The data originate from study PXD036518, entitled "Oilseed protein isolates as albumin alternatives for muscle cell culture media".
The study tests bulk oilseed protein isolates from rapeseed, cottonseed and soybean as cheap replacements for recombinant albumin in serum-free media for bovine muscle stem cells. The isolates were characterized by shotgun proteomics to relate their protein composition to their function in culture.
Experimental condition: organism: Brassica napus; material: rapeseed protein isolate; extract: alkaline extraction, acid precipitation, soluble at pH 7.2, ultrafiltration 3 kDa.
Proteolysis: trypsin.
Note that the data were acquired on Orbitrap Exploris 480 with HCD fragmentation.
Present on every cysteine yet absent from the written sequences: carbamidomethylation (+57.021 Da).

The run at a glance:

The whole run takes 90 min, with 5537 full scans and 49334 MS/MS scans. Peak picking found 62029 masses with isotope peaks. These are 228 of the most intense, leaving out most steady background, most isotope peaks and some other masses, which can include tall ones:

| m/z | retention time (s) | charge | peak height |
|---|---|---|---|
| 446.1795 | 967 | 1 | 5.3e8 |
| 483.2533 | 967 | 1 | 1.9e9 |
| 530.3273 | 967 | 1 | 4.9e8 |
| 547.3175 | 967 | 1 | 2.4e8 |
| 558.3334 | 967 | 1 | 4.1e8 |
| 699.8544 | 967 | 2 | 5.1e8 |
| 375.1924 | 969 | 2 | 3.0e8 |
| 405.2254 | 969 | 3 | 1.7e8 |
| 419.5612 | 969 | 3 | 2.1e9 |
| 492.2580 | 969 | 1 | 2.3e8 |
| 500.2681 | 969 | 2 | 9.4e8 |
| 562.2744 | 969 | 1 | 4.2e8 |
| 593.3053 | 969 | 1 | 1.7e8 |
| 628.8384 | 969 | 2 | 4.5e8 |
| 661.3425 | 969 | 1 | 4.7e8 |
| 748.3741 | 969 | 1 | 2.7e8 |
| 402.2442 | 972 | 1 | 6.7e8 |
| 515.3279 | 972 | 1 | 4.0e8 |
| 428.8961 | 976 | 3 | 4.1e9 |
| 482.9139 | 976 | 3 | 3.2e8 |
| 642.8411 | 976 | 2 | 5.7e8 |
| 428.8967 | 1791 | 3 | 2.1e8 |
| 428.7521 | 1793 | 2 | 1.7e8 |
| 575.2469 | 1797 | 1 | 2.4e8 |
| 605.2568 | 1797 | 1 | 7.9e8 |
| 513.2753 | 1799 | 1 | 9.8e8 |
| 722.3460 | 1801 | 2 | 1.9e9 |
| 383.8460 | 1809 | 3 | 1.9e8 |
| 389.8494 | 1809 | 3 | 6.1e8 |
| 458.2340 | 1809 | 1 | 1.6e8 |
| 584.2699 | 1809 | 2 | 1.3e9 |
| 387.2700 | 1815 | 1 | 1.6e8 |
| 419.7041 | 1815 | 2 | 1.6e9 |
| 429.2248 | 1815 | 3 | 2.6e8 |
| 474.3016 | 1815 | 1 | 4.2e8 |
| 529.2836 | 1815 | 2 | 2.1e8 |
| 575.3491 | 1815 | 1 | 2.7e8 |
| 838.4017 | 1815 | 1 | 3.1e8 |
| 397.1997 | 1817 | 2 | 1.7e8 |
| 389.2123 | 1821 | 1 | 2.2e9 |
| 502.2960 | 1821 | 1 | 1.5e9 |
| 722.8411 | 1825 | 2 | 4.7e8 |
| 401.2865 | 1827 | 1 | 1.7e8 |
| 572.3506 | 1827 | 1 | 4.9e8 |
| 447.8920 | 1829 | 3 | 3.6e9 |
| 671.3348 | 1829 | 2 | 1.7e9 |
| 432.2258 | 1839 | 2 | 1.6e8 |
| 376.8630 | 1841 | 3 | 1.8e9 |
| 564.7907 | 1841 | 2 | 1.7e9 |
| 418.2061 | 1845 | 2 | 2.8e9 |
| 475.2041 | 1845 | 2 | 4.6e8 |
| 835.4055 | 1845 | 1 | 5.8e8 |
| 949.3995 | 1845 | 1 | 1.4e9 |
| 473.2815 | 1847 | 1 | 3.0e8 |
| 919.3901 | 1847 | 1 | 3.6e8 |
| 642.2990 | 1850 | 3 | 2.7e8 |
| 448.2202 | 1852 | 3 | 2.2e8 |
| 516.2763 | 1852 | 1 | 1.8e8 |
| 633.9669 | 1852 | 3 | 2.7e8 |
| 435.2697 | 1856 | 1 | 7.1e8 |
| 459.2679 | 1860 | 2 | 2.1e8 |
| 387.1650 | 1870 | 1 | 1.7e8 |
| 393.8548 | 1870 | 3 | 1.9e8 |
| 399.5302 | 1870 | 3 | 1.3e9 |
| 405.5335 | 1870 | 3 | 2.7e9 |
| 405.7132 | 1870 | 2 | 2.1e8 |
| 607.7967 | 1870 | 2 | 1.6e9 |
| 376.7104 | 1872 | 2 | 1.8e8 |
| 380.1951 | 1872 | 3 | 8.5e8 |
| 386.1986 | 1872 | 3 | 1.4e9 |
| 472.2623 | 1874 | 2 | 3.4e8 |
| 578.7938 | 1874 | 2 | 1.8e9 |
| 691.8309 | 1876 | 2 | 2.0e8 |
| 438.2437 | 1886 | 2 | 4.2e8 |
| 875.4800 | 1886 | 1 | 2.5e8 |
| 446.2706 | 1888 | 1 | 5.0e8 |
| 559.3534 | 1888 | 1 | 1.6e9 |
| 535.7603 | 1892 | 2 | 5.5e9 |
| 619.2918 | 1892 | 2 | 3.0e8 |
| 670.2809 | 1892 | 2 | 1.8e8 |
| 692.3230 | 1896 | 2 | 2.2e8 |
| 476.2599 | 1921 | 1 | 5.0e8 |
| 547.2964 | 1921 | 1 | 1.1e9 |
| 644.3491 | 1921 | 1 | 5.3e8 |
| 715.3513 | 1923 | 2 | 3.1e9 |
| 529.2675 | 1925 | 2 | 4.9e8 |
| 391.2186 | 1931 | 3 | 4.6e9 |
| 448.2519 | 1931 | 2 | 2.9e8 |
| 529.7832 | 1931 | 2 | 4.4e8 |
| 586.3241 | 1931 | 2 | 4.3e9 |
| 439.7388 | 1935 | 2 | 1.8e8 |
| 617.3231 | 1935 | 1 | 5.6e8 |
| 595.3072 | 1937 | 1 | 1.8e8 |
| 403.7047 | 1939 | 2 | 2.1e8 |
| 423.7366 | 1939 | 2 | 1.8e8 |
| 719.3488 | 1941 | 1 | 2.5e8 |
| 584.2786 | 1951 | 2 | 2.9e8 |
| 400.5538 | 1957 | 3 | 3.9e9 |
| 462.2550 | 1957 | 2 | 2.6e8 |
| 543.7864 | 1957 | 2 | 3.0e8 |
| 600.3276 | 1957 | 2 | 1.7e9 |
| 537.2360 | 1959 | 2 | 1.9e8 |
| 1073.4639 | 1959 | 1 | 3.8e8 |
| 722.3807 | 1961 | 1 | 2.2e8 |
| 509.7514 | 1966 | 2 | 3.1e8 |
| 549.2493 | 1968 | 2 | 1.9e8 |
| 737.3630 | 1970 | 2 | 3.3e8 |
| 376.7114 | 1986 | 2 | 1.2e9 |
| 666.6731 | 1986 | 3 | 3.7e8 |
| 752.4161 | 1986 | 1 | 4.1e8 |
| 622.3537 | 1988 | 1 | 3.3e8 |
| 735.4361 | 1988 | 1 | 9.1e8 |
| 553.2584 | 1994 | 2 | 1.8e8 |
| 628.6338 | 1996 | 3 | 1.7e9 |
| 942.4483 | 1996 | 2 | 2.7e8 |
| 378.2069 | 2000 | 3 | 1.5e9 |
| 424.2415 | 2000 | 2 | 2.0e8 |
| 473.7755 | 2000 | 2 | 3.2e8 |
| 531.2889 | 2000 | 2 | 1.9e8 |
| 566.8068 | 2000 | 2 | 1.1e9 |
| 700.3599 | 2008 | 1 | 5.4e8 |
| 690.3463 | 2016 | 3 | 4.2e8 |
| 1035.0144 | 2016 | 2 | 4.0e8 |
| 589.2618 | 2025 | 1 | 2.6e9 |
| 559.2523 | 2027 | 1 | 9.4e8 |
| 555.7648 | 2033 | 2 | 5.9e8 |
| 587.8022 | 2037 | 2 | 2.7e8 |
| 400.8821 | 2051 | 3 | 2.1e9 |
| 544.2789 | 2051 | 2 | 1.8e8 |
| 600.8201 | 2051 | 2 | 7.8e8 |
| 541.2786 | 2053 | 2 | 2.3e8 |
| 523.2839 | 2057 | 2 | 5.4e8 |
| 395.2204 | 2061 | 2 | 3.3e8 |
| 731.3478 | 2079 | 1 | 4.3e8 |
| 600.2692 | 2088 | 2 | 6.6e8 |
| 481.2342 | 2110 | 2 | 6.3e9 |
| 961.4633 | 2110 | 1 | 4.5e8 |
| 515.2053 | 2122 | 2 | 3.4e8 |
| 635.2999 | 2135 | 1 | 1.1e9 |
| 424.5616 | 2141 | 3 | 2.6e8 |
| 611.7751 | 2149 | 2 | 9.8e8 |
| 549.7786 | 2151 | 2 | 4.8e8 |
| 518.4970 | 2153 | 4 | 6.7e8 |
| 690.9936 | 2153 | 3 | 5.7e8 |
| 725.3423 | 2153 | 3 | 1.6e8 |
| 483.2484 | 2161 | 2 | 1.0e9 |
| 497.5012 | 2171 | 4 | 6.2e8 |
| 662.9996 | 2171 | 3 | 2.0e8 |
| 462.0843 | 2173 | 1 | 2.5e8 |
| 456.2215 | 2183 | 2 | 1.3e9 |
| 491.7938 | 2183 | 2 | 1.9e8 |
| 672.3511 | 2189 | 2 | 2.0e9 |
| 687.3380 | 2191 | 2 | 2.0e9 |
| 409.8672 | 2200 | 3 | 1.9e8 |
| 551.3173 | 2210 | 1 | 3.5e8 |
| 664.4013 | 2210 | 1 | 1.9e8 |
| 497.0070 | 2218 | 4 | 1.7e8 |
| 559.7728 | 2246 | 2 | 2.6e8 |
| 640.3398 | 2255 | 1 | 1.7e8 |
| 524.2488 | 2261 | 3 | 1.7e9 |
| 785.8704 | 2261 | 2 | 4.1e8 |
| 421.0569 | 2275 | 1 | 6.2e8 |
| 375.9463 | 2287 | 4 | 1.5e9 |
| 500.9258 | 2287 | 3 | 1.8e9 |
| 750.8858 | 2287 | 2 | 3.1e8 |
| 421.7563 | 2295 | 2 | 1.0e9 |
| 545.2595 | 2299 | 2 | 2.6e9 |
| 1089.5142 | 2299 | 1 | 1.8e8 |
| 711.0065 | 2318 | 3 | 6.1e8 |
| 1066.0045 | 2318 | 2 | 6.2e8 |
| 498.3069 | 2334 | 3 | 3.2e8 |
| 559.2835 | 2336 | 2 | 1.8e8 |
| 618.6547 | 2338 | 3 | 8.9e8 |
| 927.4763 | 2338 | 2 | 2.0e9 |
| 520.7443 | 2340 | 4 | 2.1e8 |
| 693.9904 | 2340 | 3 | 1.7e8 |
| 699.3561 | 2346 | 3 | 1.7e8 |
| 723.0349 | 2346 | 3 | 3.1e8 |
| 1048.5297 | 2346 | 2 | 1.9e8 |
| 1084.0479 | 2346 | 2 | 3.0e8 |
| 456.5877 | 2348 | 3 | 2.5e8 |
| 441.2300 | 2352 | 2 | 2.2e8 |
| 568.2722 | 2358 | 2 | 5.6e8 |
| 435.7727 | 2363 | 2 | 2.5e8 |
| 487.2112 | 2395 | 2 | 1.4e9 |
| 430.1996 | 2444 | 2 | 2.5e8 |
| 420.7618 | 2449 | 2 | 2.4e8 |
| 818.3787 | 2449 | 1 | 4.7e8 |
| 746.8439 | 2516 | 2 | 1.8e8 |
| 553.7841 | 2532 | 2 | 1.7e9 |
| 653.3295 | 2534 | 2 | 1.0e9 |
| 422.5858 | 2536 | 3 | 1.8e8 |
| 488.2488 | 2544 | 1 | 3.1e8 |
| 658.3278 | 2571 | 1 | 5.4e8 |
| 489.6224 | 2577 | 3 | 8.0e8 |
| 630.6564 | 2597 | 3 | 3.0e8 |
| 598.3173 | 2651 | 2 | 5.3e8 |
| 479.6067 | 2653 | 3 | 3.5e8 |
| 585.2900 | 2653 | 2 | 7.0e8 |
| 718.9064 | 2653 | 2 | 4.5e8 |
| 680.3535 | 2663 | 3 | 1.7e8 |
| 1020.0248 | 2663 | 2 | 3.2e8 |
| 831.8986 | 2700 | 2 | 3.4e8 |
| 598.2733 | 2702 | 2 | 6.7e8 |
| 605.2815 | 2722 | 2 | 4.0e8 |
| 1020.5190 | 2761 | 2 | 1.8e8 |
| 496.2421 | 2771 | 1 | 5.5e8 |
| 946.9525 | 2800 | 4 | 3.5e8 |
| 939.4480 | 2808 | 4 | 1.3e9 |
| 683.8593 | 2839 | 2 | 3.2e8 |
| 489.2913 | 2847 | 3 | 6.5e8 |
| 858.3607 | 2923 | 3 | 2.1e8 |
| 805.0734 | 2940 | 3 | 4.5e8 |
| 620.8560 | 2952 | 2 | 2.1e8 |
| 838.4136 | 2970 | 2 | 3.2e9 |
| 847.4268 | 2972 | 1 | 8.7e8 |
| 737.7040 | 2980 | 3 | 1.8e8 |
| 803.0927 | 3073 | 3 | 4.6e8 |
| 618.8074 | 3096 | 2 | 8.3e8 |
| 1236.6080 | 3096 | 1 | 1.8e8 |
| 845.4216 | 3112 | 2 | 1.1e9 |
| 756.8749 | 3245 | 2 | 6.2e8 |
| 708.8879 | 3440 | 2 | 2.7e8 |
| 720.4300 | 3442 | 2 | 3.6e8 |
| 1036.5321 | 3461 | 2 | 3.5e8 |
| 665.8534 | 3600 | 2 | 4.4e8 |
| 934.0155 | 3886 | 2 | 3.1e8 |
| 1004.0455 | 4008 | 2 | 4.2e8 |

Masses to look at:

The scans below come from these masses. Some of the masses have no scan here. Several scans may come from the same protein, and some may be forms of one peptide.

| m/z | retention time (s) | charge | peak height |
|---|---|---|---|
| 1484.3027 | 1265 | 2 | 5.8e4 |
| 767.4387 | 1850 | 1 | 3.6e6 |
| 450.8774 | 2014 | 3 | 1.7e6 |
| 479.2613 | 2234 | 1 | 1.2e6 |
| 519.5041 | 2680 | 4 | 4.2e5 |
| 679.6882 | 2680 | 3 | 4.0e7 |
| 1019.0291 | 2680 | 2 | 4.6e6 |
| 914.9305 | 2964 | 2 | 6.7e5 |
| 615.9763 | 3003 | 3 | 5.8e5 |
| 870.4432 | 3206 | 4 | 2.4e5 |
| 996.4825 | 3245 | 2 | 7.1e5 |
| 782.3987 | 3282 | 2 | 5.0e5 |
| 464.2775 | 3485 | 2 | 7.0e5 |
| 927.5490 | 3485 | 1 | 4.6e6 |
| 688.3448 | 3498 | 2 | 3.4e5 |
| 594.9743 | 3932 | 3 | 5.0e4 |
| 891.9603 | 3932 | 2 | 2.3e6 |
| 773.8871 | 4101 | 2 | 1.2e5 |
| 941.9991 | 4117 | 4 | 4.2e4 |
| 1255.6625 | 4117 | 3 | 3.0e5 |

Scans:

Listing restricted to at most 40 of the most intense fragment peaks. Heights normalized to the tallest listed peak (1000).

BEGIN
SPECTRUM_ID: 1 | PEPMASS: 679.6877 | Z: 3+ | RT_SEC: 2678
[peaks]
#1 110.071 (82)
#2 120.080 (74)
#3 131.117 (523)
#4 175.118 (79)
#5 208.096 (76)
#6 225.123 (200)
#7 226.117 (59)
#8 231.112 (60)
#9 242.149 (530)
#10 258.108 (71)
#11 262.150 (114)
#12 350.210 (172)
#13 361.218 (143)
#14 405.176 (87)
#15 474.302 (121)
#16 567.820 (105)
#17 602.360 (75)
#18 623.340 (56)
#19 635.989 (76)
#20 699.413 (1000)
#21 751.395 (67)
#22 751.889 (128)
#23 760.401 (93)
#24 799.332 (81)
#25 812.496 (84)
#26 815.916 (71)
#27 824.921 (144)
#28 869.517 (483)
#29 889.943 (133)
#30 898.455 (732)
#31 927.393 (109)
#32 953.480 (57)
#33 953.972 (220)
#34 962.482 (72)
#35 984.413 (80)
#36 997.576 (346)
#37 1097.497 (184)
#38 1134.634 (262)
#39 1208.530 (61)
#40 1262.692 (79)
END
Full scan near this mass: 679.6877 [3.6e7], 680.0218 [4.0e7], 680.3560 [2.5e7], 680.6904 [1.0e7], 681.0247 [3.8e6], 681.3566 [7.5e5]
Peptide: IQFEQEQHQGLPQIVSR 0.99
What each peak is: y1+ 175.118 | y2+ 262.150 | y3+ 361.218 | y4+ 474.302 | y5+ 602.360 | y6+ 699.413 | y6++ 350.210 | y7+ 812.496 | y8+ 869.517 | y9+ 997.576 | y10+ 1134.634 | y10++ 567.820 | y11+ 1262.692 | y13++ 760.401 | y14++ 824.921 | y15++ 898.455 | y16++ 962.482 | b2+ 242.149 | y11-NH3++ 623.340 | y13-H2O++ 751.395 | y13-NH3++ 751.889 | y14-H2O++ 815.916 | y15-NH3++ 889.943 | y16-H2O++ 953.480 | y16-NH3++ 953.972 | b2-NH3+ 225.123 | b10-NH3+ 1208.530 | int(PQ) 226.117 | int(EQ) 258.108 | int(QFE) 405.176 | Imm-H 110.071 | Imm-F 120.080

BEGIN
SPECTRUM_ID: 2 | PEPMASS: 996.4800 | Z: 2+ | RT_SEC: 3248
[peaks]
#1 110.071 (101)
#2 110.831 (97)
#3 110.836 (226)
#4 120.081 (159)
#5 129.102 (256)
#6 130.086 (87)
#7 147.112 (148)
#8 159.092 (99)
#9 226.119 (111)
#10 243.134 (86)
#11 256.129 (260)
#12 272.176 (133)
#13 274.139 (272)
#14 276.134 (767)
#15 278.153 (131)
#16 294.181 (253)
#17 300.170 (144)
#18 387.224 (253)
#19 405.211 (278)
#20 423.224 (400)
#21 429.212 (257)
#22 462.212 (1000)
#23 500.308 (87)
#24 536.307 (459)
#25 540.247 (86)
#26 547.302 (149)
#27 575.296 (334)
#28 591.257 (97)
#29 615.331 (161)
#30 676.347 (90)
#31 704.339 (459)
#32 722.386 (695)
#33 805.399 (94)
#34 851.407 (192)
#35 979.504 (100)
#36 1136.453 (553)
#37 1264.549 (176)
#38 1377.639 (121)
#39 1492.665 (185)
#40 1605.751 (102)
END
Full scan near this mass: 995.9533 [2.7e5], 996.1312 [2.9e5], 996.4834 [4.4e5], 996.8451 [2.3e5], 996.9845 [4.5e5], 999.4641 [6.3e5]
Peptide: SSVLIDIKPWDDETDMK 0.70; else SSVLLDIKPWDDETDMK 0.30
I/L variants: identical fragment masses.
What each peak is, taking the likeliest candidate: y1+ 147.112 | y2+ 278.153 | y9+ 1136.453 | y10+ 1264.549 | y11+ 1377.639 | y12+ 1492.665 | y13+ 1605.751 | b3+ 274.139 | b4+ 387.224 | b5+ 500.308 | b6+ 615.331 | y1-H2O+ 129.102 | y1-NH3+ 130.086 | y14-NH3++ 851.407 | b3-H2O+ 256.129 | b12-H2O++ 676.347 | Imm-W 159.092

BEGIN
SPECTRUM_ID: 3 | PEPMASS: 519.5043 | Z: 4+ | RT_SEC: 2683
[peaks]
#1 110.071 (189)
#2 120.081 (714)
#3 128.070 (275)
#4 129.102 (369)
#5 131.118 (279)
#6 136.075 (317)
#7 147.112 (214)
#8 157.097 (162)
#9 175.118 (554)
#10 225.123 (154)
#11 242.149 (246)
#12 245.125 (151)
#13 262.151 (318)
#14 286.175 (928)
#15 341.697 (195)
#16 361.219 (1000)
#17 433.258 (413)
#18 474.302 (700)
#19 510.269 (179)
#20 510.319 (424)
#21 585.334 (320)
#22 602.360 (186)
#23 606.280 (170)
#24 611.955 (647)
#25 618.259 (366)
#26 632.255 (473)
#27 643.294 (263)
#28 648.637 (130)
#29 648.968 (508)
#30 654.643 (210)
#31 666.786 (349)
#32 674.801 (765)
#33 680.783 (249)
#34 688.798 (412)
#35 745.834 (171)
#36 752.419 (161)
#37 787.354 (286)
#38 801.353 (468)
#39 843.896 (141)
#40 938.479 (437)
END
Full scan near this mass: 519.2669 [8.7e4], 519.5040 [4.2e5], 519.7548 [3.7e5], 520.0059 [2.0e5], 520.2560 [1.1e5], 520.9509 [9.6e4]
Relative to scan 1, this peptide measures about 37.95 Da heavier. Shared peaks include scan 1's b2+, y1+, y2+, y3+, y4+ and y5+. Shifted by that mass, divided by the ion's charge: that scan's y14++ to 843.896.
Peptide: IQFEQEQHQGLPQIVSR and a calcium ion in place of two protons (+37.947 Da), position not fixed by the fragments 0.90
What each peak is: y1+ 175.118 | y2+ 262.151 | y3+ 361.219 | y4+ 474.302 | y5+ 602.360 | y14++ 843.896 | y15+++ 611.955 | y16+++ 654.643 | b2+ 242.149 | b10++ 632.255 | b11++ 688.798 | b13++ 801.353 | y2-NH3+ 245.125 | y5-NH3+ 585.334 | y6-NH3++ 341.697 | b2-NH3+ 225.123 | Imm-H 110.071 | Imm-F 120.081

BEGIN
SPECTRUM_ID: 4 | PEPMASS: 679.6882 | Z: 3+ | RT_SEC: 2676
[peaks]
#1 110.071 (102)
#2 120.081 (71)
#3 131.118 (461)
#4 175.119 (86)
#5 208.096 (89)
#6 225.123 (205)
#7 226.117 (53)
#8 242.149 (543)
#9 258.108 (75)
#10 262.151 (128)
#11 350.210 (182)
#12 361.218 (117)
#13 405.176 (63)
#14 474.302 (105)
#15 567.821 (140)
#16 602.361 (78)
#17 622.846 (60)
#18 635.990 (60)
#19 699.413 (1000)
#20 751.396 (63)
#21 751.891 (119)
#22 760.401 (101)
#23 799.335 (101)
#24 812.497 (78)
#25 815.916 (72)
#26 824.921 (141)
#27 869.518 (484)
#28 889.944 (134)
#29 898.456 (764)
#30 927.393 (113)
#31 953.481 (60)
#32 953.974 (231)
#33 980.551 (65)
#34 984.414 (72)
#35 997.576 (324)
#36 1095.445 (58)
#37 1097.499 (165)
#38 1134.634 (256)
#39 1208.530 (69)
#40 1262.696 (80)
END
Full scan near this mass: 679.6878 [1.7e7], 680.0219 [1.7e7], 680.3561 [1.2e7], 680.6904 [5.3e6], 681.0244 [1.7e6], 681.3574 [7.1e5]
The same precursor as scan 1 and at about the same time. The peaks in common include that scan's y8+, y9+, y10+, y10++, y11+, y13++, y14++ and y15++.
Peptide: IQFEQEQHQGLPQIVSR 0.99
What each peak is: y1+ 175.119 | y2+ 262.151 | y3+ 361.218 | y4+ 474.302 | y5+ 602.361 | y6+ 699.413 | y6++ 350.210 | y7+ 812.497 | y8+ 869.518 | y9+ 997.576 | y10+ 1134.634 | y10++ 567.821 | y11+ 1262.696 | y13++ 760.401 | y14++ 824.921 | y15++ 898.456 | b2+ 242.149 | y9-NH3+ 980.551 | y11-H2O++ 622.846 | y13-H2O++ 751.396 | y13-NH3++ 751.891 | y14-H2O++ 815.916 | y15-NH3++ 889.944 | y16-H2O++ 953.481 | y16-NH3++ 953.974 | b2-NH3+ 225.123 | b10-NH3+ 1208.530 | int(PQ) 226.117 | int(EQ) 258.108 | int(QFE) 405.176 | Imm-H 110.071 | Imm-F 120.081

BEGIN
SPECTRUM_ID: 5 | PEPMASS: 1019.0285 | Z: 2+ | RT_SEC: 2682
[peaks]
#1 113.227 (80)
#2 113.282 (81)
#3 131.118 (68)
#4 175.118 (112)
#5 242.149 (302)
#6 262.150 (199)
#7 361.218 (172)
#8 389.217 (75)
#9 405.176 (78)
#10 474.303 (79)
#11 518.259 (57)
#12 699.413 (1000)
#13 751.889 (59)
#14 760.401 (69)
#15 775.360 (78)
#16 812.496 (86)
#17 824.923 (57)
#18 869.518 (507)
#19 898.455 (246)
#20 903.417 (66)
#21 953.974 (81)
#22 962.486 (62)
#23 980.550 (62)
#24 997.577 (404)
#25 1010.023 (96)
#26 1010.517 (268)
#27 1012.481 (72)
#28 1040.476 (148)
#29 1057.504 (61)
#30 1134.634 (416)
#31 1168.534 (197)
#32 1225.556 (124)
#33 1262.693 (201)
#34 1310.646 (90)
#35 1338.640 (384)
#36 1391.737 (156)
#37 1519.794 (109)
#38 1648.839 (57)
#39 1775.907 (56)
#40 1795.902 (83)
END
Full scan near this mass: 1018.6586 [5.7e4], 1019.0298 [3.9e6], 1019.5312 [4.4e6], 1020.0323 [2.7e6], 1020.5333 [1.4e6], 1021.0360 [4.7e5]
Same neutral mass as scan 4, at another charge and at about the same time. Recurring here: scan 4's y7+, y8+, y9+, y10+, y11+, y13++, y14++ and y15++.
Peptide: IQFEQEQHQGLPQIVSR 0.99
What each peak is: y1+ 175.118 | y2+ 262.150 | y3+ 361.218 | y4+ 474.303 | y6+ 699.413 | y7+ 812.496 | y8+ 869.518 | y9+ 997.577 | y10+ 1134.634 | y11+ 1262.693 | y12+ 1391.737 | y13+ 1519.794 | y13++ 760.401 | y14+ 1648.839 | y14++ 824.923 | y15+ 1795.902 | y15++ 898.455 | y16++ 962.486 | b2+ 242.149 | b3+ 389.217 | b4+ 518.259 | b6+ 775.360 | b7+ 903.417 | b8+ 1040.476 | b9+ 1168.534 | b10+ 1225.556 | b11+ 1338.640 | b15+ 1775.907 | y9-NH3+ 980.550 | y13-NH3++ 751.889 | y16-NH3++ 953.974 | a8+ 1012.481 | a11+ 1310.646 | precursor-H2O++ 1010.023 | precursor-NH3++ 1010.517 | int(QFE) 405.176

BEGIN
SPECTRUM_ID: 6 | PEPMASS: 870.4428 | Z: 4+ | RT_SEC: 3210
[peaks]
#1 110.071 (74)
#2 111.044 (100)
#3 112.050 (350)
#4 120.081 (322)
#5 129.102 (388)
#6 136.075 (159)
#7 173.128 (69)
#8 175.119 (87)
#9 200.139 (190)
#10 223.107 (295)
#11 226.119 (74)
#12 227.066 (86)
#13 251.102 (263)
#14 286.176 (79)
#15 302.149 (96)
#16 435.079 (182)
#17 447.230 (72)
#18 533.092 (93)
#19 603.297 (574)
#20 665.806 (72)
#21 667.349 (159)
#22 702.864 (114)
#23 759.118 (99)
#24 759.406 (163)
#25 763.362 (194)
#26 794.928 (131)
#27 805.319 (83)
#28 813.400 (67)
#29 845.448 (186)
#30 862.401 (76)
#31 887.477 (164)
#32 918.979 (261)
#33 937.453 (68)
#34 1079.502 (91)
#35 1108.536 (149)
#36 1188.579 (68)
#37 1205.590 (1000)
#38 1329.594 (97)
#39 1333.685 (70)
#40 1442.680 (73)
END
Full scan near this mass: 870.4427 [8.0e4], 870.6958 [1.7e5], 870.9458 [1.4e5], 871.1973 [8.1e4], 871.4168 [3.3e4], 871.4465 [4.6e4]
Peptide: SYITGYQASKDDITVFTALAKPPSSQYVNASR 0.90
What each peak is: y1+ 175.119 | y4+ 447.230 | y10+ 1108.536 | y11+ 1205.590 | y11++ 603.297 | y12+ 1333.685 | y12++ 667.349 | y13++ 702.864 | y14++ 759.406 | y15++ 794.928 | y16++ 845.448 | y17++ 918.979 | b2+ 251.102 | b12+ 1329.594 | b13+ 1442.680 | b14-H2O++ 763.362 | b17-NH3++ 937.453 | a2+ 223.107 | int(AK) 200.139 | int(TAL) 286.176 | Imm-F 120.081 | Imm-Y 136.075

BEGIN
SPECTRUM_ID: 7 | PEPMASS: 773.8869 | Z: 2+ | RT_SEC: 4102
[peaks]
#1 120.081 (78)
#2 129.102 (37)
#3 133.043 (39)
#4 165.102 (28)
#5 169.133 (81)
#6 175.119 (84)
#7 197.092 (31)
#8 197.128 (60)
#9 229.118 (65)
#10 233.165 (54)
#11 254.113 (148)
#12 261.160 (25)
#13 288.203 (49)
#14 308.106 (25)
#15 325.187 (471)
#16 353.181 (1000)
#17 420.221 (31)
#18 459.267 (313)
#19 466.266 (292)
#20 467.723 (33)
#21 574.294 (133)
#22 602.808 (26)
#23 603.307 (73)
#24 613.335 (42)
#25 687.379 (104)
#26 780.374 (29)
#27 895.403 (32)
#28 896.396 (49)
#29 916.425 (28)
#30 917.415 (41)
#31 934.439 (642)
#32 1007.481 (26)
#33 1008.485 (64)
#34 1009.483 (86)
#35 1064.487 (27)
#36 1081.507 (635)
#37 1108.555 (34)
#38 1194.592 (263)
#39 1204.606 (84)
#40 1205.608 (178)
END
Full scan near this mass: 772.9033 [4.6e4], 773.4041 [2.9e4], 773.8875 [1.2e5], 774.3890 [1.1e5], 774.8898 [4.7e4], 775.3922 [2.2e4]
Peptide: VN(-nh3)GVLFCSLDGNLR 0.70
What each peak is: y1+ 175.119 | y2+ 288.203 | y4+ 459.267 | y5+ 574.294 | y6+ 687.379 | y8+ 934.439 | y8++ 467.723 | y9+ 1081.507 | y10+ 1194.592 | b2+ 197.092 | b3+ 254.113 | b4+ 353.181 | b5+ 466.266 | b6+ 613.335 | y8-H2O+ 916.425 | y8-NH3+ 917.415 | y9-NH3+ 1064.487 | a4+ 325.187 | int(LD) 229.118 | int(LF-CO) 233.165 | int(LF) 261.160 | int(FC) 308.106 | Imm-F 120.081 | Imm-C(cam) 133.043

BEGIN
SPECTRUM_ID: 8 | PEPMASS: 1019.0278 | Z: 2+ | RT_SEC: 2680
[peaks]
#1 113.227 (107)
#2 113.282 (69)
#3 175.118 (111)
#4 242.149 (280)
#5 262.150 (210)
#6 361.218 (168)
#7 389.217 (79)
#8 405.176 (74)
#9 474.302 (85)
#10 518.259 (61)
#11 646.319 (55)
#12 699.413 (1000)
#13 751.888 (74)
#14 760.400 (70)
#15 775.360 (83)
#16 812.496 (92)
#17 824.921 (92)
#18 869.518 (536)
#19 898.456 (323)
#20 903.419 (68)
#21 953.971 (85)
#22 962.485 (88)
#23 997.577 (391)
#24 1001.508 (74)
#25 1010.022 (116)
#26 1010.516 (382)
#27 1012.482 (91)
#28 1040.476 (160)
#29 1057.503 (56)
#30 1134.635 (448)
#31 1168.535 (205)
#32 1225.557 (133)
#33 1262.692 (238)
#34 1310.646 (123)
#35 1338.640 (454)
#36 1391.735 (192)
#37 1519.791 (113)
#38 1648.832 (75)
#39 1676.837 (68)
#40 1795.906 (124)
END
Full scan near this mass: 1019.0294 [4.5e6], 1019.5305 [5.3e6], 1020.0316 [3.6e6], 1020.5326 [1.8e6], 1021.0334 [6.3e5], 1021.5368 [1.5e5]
The same neutral mass as scan 1, at another charge and at about the same time. Shared peaks include scan 1's y8+, y9+, y10+, y11+, y13++, y14++, y15++ and y16++.
Peptide: IQFEQEQHQGLPQIVSR 0.99
What each peak is: y1+ 175.118 | y2+ 262.150 | y3+ 361.218 | y4+ 474.302 | y6+ 699.413 | y7+ 812.496 | y8+ 869.518 | y9+ 997.577 | y10+ 1134.635 | y11+ 1262.692 | y12+ 1391.735 | y13+ 1519.791 | y13++ 760.400 | y14+ 1648.832 | y14++ 824.921 | y15+ 1795.906 | y15++ 898.456 | y16++ 962.485 | b2+ 242.149 | b3+ 389.217 | b4+ 518.259 | b5+ 646.319 | b6+ 775.360 | b7+ 903.419 | b8+ 1040.476 | b9+ 1168.535 | b10+ 1225.557 | b11+ 1338.640 | b14+ 1676.837 | y13-NH3++ 751.888 | y16-NH3++ 953.971 | a8+ 1012.482 | a11+ 1310.646 | precursor-H2O++ 1010.022 | precursor-NH3++ 1010.516 | int(QFE) 405.176

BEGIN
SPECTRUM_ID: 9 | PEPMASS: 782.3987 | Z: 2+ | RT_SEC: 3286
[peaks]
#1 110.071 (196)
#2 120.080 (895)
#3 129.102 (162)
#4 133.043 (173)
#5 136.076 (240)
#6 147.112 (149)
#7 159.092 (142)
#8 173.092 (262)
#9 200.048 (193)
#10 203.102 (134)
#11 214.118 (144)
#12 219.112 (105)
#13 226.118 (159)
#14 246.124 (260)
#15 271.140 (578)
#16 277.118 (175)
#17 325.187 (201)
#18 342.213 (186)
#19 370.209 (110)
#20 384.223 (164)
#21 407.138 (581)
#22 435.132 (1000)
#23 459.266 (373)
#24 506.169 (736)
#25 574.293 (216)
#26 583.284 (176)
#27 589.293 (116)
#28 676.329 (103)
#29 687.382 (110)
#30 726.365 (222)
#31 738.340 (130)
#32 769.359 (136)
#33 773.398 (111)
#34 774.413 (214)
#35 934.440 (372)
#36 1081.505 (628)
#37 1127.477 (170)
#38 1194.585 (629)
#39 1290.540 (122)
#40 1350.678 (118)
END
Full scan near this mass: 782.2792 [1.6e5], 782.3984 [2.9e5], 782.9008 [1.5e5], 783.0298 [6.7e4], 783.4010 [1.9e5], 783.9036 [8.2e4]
Peptide: VNGVLFCSLDGNLR 0.99
What each peak is: y4+ 459.266 | y5+ 574.293 | y6+ 687.382 | y7+ 774.413 | y8+ 934.440 | y9+ 1081.505 | y10+ 1194.585 | y12+ 1350.678 | b2+ 214.118 | b3+ 271.140 | b4+ 370.209 | y10-NH3++ 589.293 | a4+ 342.213 | precursor-H2O++ 773.398 | int(NGVL) 384.223 | Imm-F 120.080 | Imm-C(cam) 133.043

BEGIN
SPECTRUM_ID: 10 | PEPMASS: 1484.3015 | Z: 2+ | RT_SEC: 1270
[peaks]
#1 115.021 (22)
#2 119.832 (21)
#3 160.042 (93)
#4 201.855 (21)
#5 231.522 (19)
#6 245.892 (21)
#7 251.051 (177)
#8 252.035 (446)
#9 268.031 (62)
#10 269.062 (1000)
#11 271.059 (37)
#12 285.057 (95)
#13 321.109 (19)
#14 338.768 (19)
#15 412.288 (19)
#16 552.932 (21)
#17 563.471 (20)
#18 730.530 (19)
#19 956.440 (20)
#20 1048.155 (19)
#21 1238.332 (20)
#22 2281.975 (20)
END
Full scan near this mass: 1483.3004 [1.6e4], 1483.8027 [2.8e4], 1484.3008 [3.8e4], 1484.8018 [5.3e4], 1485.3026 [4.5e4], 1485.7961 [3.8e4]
Peptide: not identified

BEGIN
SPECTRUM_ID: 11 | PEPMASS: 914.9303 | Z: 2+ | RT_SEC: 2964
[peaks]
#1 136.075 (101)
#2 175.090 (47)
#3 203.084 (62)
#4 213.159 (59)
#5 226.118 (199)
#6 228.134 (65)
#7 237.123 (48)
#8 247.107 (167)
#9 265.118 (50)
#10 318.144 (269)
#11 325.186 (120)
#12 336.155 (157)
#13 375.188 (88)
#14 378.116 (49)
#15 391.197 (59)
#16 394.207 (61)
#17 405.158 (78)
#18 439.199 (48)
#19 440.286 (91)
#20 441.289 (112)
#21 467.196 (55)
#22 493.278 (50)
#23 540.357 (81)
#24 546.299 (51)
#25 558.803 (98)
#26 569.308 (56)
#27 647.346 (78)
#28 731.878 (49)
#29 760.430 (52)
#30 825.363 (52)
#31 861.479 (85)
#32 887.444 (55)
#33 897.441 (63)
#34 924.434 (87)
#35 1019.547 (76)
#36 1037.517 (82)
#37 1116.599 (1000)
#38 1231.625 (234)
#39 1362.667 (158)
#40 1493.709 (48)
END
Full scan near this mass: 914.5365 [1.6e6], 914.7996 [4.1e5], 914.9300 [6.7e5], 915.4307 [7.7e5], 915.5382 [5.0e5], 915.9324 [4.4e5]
Peptide: YTAMMDPGTTLTSVNAR 0.99
What each peak is: y5+ 546.299 | y6+ 647.346 | y7+ 760.430 | y8+ 861.479 | y10+ 1019.547 | y11+ 1116.599 | y11++ 558.803 | y12+ 1231.625 | y13+ 1362.667 | y14+ 1493.709 | b2+ 265.118 | b3+ 336.155 | b4+ 467.196 | b2-H2O+ 247.107 | b3-H2O+ 318.144 | a2+ 237.123 | a4+ 439.199 | int(AM-CO) 175.090 | int(AM) 203.084 | int(MMD) 378.116 | Imm-Y 136.075

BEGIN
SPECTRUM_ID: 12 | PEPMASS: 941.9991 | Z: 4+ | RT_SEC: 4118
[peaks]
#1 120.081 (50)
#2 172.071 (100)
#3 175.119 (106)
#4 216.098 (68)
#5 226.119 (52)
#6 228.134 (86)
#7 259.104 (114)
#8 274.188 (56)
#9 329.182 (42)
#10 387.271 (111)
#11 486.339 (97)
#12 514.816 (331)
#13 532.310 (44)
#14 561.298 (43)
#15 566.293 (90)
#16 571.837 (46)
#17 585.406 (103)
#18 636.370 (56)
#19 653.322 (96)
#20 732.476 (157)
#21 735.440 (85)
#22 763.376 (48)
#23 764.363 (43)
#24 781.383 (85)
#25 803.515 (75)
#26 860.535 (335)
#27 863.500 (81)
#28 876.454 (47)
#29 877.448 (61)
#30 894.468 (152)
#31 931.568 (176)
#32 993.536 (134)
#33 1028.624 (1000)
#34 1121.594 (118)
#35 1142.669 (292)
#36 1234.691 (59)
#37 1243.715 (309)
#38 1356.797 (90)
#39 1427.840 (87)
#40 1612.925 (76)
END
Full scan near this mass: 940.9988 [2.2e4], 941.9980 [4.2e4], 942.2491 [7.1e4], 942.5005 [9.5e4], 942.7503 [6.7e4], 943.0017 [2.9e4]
Peptide: GNSPPLSGAIVQLSCAGSQTNLGQALTNPAGAFVVLVR 0.99
What each peak is: y1+ 175.119 | y2+ 274.188 | y3+ 387.271 | y4+ 486.339 | y5+ 585.406 | y6+ 732.476 | y7+ 803.515 | y8+ 860.535 | y9+ 931.568 | y10+ 1028.624 | y10++ 514.816 | y11+ 1142.669 | y11++ 571.837 | y12+ 1243.715 | y13+ 1356.797 | y14+ 1427.840 | y16+ 1612.925 | y17++ 863.500 | b2+ 172.071 | b3+ 259.104 | b6+ 566.293 | b7+ 653.322 | b9+ 781.383 | b10+ 894.468 | b11+ 993.536 | b12+ 1121.594 | b9-H2O+ 763.376 | b9-NH3+ 764.363 | b10-H2O+ 876.454 | b10-NH3+ 877.448 | int(SQ) 216.098 | int(PAG) 226.119 | int(VQ) 228.134 | int(QLS) 329.182 | Imm-F 120.081

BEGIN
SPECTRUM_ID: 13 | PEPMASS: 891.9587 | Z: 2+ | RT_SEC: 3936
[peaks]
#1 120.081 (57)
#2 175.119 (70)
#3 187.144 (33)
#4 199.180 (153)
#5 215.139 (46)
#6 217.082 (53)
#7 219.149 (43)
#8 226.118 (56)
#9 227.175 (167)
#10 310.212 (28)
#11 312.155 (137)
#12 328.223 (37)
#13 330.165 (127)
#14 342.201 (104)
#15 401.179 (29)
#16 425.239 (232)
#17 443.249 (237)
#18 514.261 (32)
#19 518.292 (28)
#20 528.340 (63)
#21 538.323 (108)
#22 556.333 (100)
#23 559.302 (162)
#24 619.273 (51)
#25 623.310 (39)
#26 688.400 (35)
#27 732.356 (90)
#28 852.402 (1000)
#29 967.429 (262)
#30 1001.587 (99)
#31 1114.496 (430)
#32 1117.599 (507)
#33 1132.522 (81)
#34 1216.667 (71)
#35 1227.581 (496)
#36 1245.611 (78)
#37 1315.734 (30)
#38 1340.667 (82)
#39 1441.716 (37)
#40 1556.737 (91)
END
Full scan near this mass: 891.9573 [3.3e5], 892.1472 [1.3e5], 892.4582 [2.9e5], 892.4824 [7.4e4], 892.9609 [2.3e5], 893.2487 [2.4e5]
Peptide: ILDTILFDPSSCFVR 0.99
What each peak is: y1+ 175.119 | y7+ 852.402 | y8+ 967.429 | y9+ 1114.496 | y10+ 1227.581 | y11+ 1340.667 | y12+ 1441.716 | y13+ 1556.737 | b2+ 227.175 | b3+ 342.201 | b4+ 443.249 | b5+ 556.333 | b4-H2O+ 425.239 | b5-H2O+ 538.323 | a2+ 199.180 | a5+ 528.340 | int(TI-CO) 187.144 | int(TI) 215.139 | int(DT) 217.082 | int(TIL-H2O) 310.212 | int(LDT-H2O) 312.155 | int(TIL) 328.223 | int(LDT) 330.165 | Imm-F 120.081

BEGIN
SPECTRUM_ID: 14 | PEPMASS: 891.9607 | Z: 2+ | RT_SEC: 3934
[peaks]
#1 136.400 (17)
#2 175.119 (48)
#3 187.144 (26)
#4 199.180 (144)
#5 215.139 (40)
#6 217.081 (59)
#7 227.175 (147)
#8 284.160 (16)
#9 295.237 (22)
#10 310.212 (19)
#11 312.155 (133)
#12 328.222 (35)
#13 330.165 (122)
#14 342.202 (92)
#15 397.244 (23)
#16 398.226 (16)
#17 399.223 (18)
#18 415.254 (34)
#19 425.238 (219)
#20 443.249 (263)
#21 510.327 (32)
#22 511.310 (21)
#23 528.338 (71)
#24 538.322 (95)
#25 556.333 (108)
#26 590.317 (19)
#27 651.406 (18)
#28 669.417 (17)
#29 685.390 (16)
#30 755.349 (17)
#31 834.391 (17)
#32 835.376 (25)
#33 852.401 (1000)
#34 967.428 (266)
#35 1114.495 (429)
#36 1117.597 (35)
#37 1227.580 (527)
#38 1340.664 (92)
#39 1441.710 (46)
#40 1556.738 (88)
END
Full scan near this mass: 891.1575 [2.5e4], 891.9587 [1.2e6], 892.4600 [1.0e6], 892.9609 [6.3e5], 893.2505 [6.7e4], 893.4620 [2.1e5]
The same precursor as scan 13 and at about the same time. Shared peaks include that scan's y1+, y7+, y8+, y9+, y10+, y11+, y12+ and y13+.
Peptide: ILDTILFDPSSCFVR 0.99
What each peak is: y1+ 175.119 | y6+ 755.349 | y7+ 852.401 | y8+ 967.428 | y9+ 1114.495 | y10+ 1227.580 | y11+ 1340.664 | y12+ 1441.710 | y13+ 1556.738 | b2+ 227.175 | b3+ 342.202 | b4+ 443.249 | b5+ 556.333 | b6+ 669.417 | y7-H2O+ 834.391 | y7-NH3+ 835.376 | b4-H2O+ 425.238 | b5-H2O+ 538.322 | b6-H2O+ 651.406 | a2+ 199.180 | a4+ 415.254 | a5+ 528.338 | int(TI-CO) 187.144 | int(TI) 215.139 | int(DT) 217.081 | int(TIL-H2O) 310.212 | int(LDT-H2O) 312.155 | int(TIL) 328.222 | int(LDT) 330.165

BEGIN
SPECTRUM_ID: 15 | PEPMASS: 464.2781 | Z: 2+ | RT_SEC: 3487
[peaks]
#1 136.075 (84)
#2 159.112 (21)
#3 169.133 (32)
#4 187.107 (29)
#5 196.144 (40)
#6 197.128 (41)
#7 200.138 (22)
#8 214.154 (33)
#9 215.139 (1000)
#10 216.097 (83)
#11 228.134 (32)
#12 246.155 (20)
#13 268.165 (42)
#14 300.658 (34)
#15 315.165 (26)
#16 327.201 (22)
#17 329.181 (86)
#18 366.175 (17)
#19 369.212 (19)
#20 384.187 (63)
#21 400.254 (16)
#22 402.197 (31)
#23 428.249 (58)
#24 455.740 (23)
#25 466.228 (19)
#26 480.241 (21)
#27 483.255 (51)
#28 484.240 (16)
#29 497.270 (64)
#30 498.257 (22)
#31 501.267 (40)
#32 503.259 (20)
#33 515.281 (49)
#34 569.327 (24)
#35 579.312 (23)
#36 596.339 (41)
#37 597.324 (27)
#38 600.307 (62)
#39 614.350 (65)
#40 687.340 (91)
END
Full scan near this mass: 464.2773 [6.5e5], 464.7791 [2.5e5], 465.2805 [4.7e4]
Peptide: VSVTNIVPV 0.99
What each peak is: y2+ 215.139 | b2+ 187.107 | b5+ 501.267 | b6+ 614.350 | y2-H2O+ 197.128 | b3-H2O+ 268.165 | b4-H2O+ 369.212 | b5-H2O+ 483.255 | b5-NH3+ 484.240 | b6-H2O+ 596.339 | b6-NH3+ 597.324 | a2+ 159.112 | int(NI-CO) 200.138 | int(TN) 216.097 | int(NI) 228.134 | int(VTN) 315.165 | int(NIV) 327.201 | int(TNI) 329.181 | int(SVTN) 402.197 | int(VTNI) 428.249

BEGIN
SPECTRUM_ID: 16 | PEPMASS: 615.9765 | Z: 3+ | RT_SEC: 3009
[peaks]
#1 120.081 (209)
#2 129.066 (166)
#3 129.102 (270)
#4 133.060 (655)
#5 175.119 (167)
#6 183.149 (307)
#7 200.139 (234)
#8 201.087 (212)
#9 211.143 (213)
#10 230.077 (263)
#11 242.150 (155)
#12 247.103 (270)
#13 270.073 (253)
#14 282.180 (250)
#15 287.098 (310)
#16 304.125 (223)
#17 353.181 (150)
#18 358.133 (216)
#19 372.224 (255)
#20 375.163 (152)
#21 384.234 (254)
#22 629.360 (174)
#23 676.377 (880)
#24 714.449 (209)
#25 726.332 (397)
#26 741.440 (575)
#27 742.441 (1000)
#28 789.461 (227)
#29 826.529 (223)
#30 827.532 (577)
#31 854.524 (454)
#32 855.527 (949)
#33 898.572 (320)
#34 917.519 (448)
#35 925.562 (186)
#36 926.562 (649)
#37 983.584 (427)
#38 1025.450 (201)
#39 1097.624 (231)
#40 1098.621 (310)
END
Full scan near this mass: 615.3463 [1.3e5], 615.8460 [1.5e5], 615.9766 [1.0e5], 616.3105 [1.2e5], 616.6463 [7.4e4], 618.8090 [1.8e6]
Peptide: no confident match

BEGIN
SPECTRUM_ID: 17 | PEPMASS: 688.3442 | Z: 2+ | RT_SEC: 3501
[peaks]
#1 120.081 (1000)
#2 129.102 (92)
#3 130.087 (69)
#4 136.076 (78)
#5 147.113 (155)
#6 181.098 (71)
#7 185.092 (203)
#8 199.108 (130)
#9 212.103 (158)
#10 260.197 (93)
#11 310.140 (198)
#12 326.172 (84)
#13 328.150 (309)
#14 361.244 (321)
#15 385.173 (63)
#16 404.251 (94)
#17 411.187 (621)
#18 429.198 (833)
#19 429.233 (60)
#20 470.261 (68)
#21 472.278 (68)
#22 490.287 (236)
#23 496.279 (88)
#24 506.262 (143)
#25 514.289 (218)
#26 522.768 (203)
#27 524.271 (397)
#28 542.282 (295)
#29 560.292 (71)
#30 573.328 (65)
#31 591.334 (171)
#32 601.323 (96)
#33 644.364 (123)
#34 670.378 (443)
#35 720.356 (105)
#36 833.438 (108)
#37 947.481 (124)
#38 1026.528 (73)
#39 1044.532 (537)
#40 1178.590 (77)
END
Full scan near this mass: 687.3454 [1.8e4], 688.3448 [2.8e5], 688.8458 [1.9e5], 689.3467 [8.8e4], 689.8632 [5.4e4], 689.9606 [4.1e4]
Peptide: (ac)-AAFPNLNSDSGLK 0.99
What each peak is: y1+ 147.113 | y2+ 260.197 | y4+ 404.251 | y7+ 720.356 | y8+ 833.438 | y9+ 947.481 | y10+ 1044.532 | y10++ 522.768 | b2+ 185.092 | y1-H2O+ 129.102 | y1-NH3+ 130.087 | y10-H2O+ 1026.528 | Imm-F 120.081

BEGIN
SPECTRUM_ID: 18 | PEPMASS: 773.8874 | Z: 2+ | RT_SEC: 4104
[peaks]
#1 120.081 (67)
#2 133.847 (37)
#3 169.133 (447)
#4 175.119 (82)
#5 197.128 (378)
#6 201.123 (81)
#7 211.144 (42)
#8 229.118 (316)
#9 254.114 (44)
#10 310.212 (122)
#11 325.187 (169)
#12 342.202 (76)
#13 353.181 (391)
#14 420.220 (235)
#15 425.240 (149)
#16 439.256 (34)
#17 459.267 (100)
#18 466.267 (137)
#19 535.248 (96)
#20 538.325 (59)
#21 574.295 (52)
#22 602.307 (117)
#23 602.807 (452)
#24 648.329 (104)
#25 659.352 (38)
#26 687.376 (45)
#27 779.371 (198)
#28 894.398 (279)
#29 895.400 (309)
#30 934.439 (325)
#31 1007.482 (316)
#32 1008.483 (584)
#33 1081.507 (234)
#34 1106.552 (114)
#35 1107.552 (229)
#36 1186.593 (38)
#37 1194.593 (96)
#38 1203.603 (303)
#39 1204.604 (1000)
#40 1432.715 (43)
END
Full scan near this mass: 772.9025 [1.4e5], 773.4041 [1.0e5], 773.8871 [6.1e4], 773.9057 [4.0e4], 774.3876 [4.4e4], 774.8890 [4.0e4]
Against scan 9, this peptide measures about 17.02 Da lighter. Shared peaks include that scan's y4+, y5+, y6+, y8+, y9+ and y10+. Shifted by that mass: that scan's b3+ to 254.114, b4+ to 353.181.
Peptide: VN(-nh3)GVLFCSLDGNLR 0.70
What each peak is: y1+ 175.119 | y4+ 459.267 | y5+ 574.295 | y6+ 687.376 | y8+ 934.439 | y9+ 1081.507 | y10+ 1194.593 | b3+ 254.114 | b4+ 353.181 | b5+ 466.267 | a4+ 325.187 | Imm-F 120.081

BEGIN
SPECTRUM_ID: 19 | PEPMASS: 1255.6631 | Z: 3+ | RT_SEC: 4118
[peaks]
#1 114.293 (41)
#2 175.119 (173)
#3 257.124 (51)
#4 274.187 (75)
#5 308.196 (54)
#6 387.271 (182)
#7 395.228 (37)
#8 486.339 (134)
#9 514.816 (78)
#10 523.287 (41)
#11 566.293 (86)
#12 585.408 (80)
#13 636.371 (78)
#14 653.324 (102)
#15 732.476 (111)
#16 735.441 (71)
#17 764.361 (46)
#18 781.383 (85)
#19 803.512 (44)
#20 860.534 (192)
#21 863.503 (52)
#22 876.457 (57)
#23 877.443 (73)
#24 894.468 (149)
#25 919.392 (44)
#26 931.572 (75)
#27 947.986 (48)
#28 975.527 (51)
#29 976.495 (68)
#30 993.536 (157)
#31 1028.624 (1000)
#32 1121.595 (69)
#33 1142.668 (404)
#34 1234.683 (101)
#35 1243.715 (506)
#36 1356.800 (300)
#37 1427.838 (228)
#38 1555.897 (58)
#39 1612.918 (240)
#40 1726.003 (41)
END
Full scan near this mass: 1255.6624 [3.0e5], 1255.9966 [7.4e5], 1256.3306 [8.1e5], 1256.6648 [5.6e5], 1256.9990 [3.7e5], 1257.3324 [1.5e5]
Same neutral mass as scan 12, at another charge and at about the same time. Recurring here: that scan's y10+, y10++, y11+, y12+, y13+, y14+, y16+ and y17++.
Peptide: GNSPPLSGAIVQLSCAGSQTNLGQALTNPAGAFVVLVR 0.99
What each peak is: y1+ 175.119 | y2+ 274.187 | y3+ 387.271 | y4+ 486.339 | y5+ 585.408 | y6+ 732.476 | y7+ 803.512 | y8+ 860.534 | y9+ 931.572 | y10+ 1028.624 | y10++ 514.816 | y11+ 1142.668 | y12+ 1243.715 | y13+ 1356.800 | y14+ 1427.838 | y15+ 1555.897 | y16+ 1612.918 | y17+ 1726.003 | y17++ 863.503 | b6+ 566.293 | b7+ 653.324 | b9+ 781.383 | b10+ 894.468 | b11+ 993.536 | b12+ 1121.595 | b13+ 1234.683 | b9-NH3+ 764.361 | b10-H2O+ 876.457 | b10-NH3+ 877.443 | b11-H2O+ 975.527 | int(GQA) 257.124 | int(PPL) 308.196 | int(SPPL) 395.228 | int(PPLSGA) 523.287

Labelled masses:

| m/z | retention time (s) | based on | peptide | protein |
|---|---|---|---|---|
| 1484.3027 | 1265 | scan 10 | unassigned | - |
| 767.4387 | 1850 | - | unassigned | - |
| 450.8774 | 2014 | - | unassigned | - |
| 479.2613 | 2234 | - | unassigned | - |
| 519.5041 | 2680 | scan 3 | IQFEQEQHQGLPQIVSR with a calcium ion in place of two protons (+37.947 Da) (unlocalised) | Bifunctional inhibitor/plant lipid transfer protein/seed storage helical domain-containing protein (A0ABQ7Y893) |
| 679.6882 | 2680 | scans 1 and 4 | IQFEQEQHQGLPQIVSR | Bifunctional inhibitor/plant lipid transfer protein/seed storage helical domain-containing protein (A0ABQ7Y893) |
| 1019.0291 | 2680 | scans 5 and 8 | IQFEQEQHQGLPQIVSR | Bifunctional inhibitor/plant lipid transfer protein/seed storage helical domain-containing protein (A0ABQ7Y893) |
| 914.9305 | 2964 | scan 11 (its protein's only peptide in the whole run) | YTAMMDPGTTLTSVNAR | thioglucosidase (A0ABQ8CQX0) (rests on one peptide) |
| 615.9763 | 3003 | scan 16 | unassigned | - |
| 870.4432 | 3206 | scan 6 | SYITGYQASKDDITVFTALAKPPSSQYVNASR | a variant or close relative of Translation elongation factor EF1B beta/delta subunit guanine nucleotide exchange domain-containing protein (A0ABQ7ZFF2) |
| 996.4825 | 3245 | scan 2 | SSVLIDIKPWDDETDMK (I or L uncertain) | Translation elongation factor EF1B beta/delta subunit guanine nucleotide exchange domain-containing protein (A0ABQ7ZFF2) |
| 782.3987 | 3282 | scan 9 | VNGVLFCSLDGNLR | hypothetical protein (A0A078FEA2) |
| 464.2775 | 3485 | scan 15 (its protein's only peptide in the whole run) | VSVTNIVPV | hypothetical protein (A0A816IYR8) (rests on one peptide) |
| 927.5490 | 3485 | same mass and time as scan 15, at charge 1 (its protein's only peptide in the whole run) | VSVTNIVPV | hypothetical protein (A0A816IYR8) (rests on one peptide) |
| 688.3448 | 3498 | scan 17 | (ac)-AAFPNLNSDSGLK | a variant or close relative of Translation elongation factor EF1B beta/delta subunit guanine nucleotide exchange domain-containing protein (A0ABQ7ZFF2) |
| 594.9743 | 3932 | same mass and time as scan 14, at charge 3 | ILDTILFDPSSCFVR | hypothetical protein (A0A078FEA2) |
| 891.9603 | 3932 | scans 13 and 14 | ILDTILFDPSSCFVR | hypothetical protein (A0A078FEA2) |
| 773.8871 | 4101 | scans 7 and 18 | VN(-nh3)GVLFCSLDGNLR (uncertain) | hypothetical protein (A0A078FEA2), if the peptide is right |
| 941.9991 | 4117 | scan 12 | GNSPPLSGAIVQLSCAGSQTNLGQALTNPAGAFVVLVR | hypothetical protein (A0A078FEA2) |
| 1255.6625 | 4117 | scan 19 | GNSPPLSGAIVQLSCAGSQTNLGQALTNPAGAFVVLVR | hypothetical protein (A0A078FEA2) |

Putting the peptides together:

- Scans 2, 6 and 17: 3 peptides of Translation elongation factor EF1B beta/delta subunit guanine nucleotide exchange domain-containing protein (HID58_066253, A0ABQ7ZFF2) or of its close relatives.
- Scans 9, 12, 13, 14 and 19: 3 peptides of hypothetical protein (BnaA02g13680D, A0A078FEA2). These scans cover residues 37-103 of its 150 residues. Scans 7 and 18 may belong here too.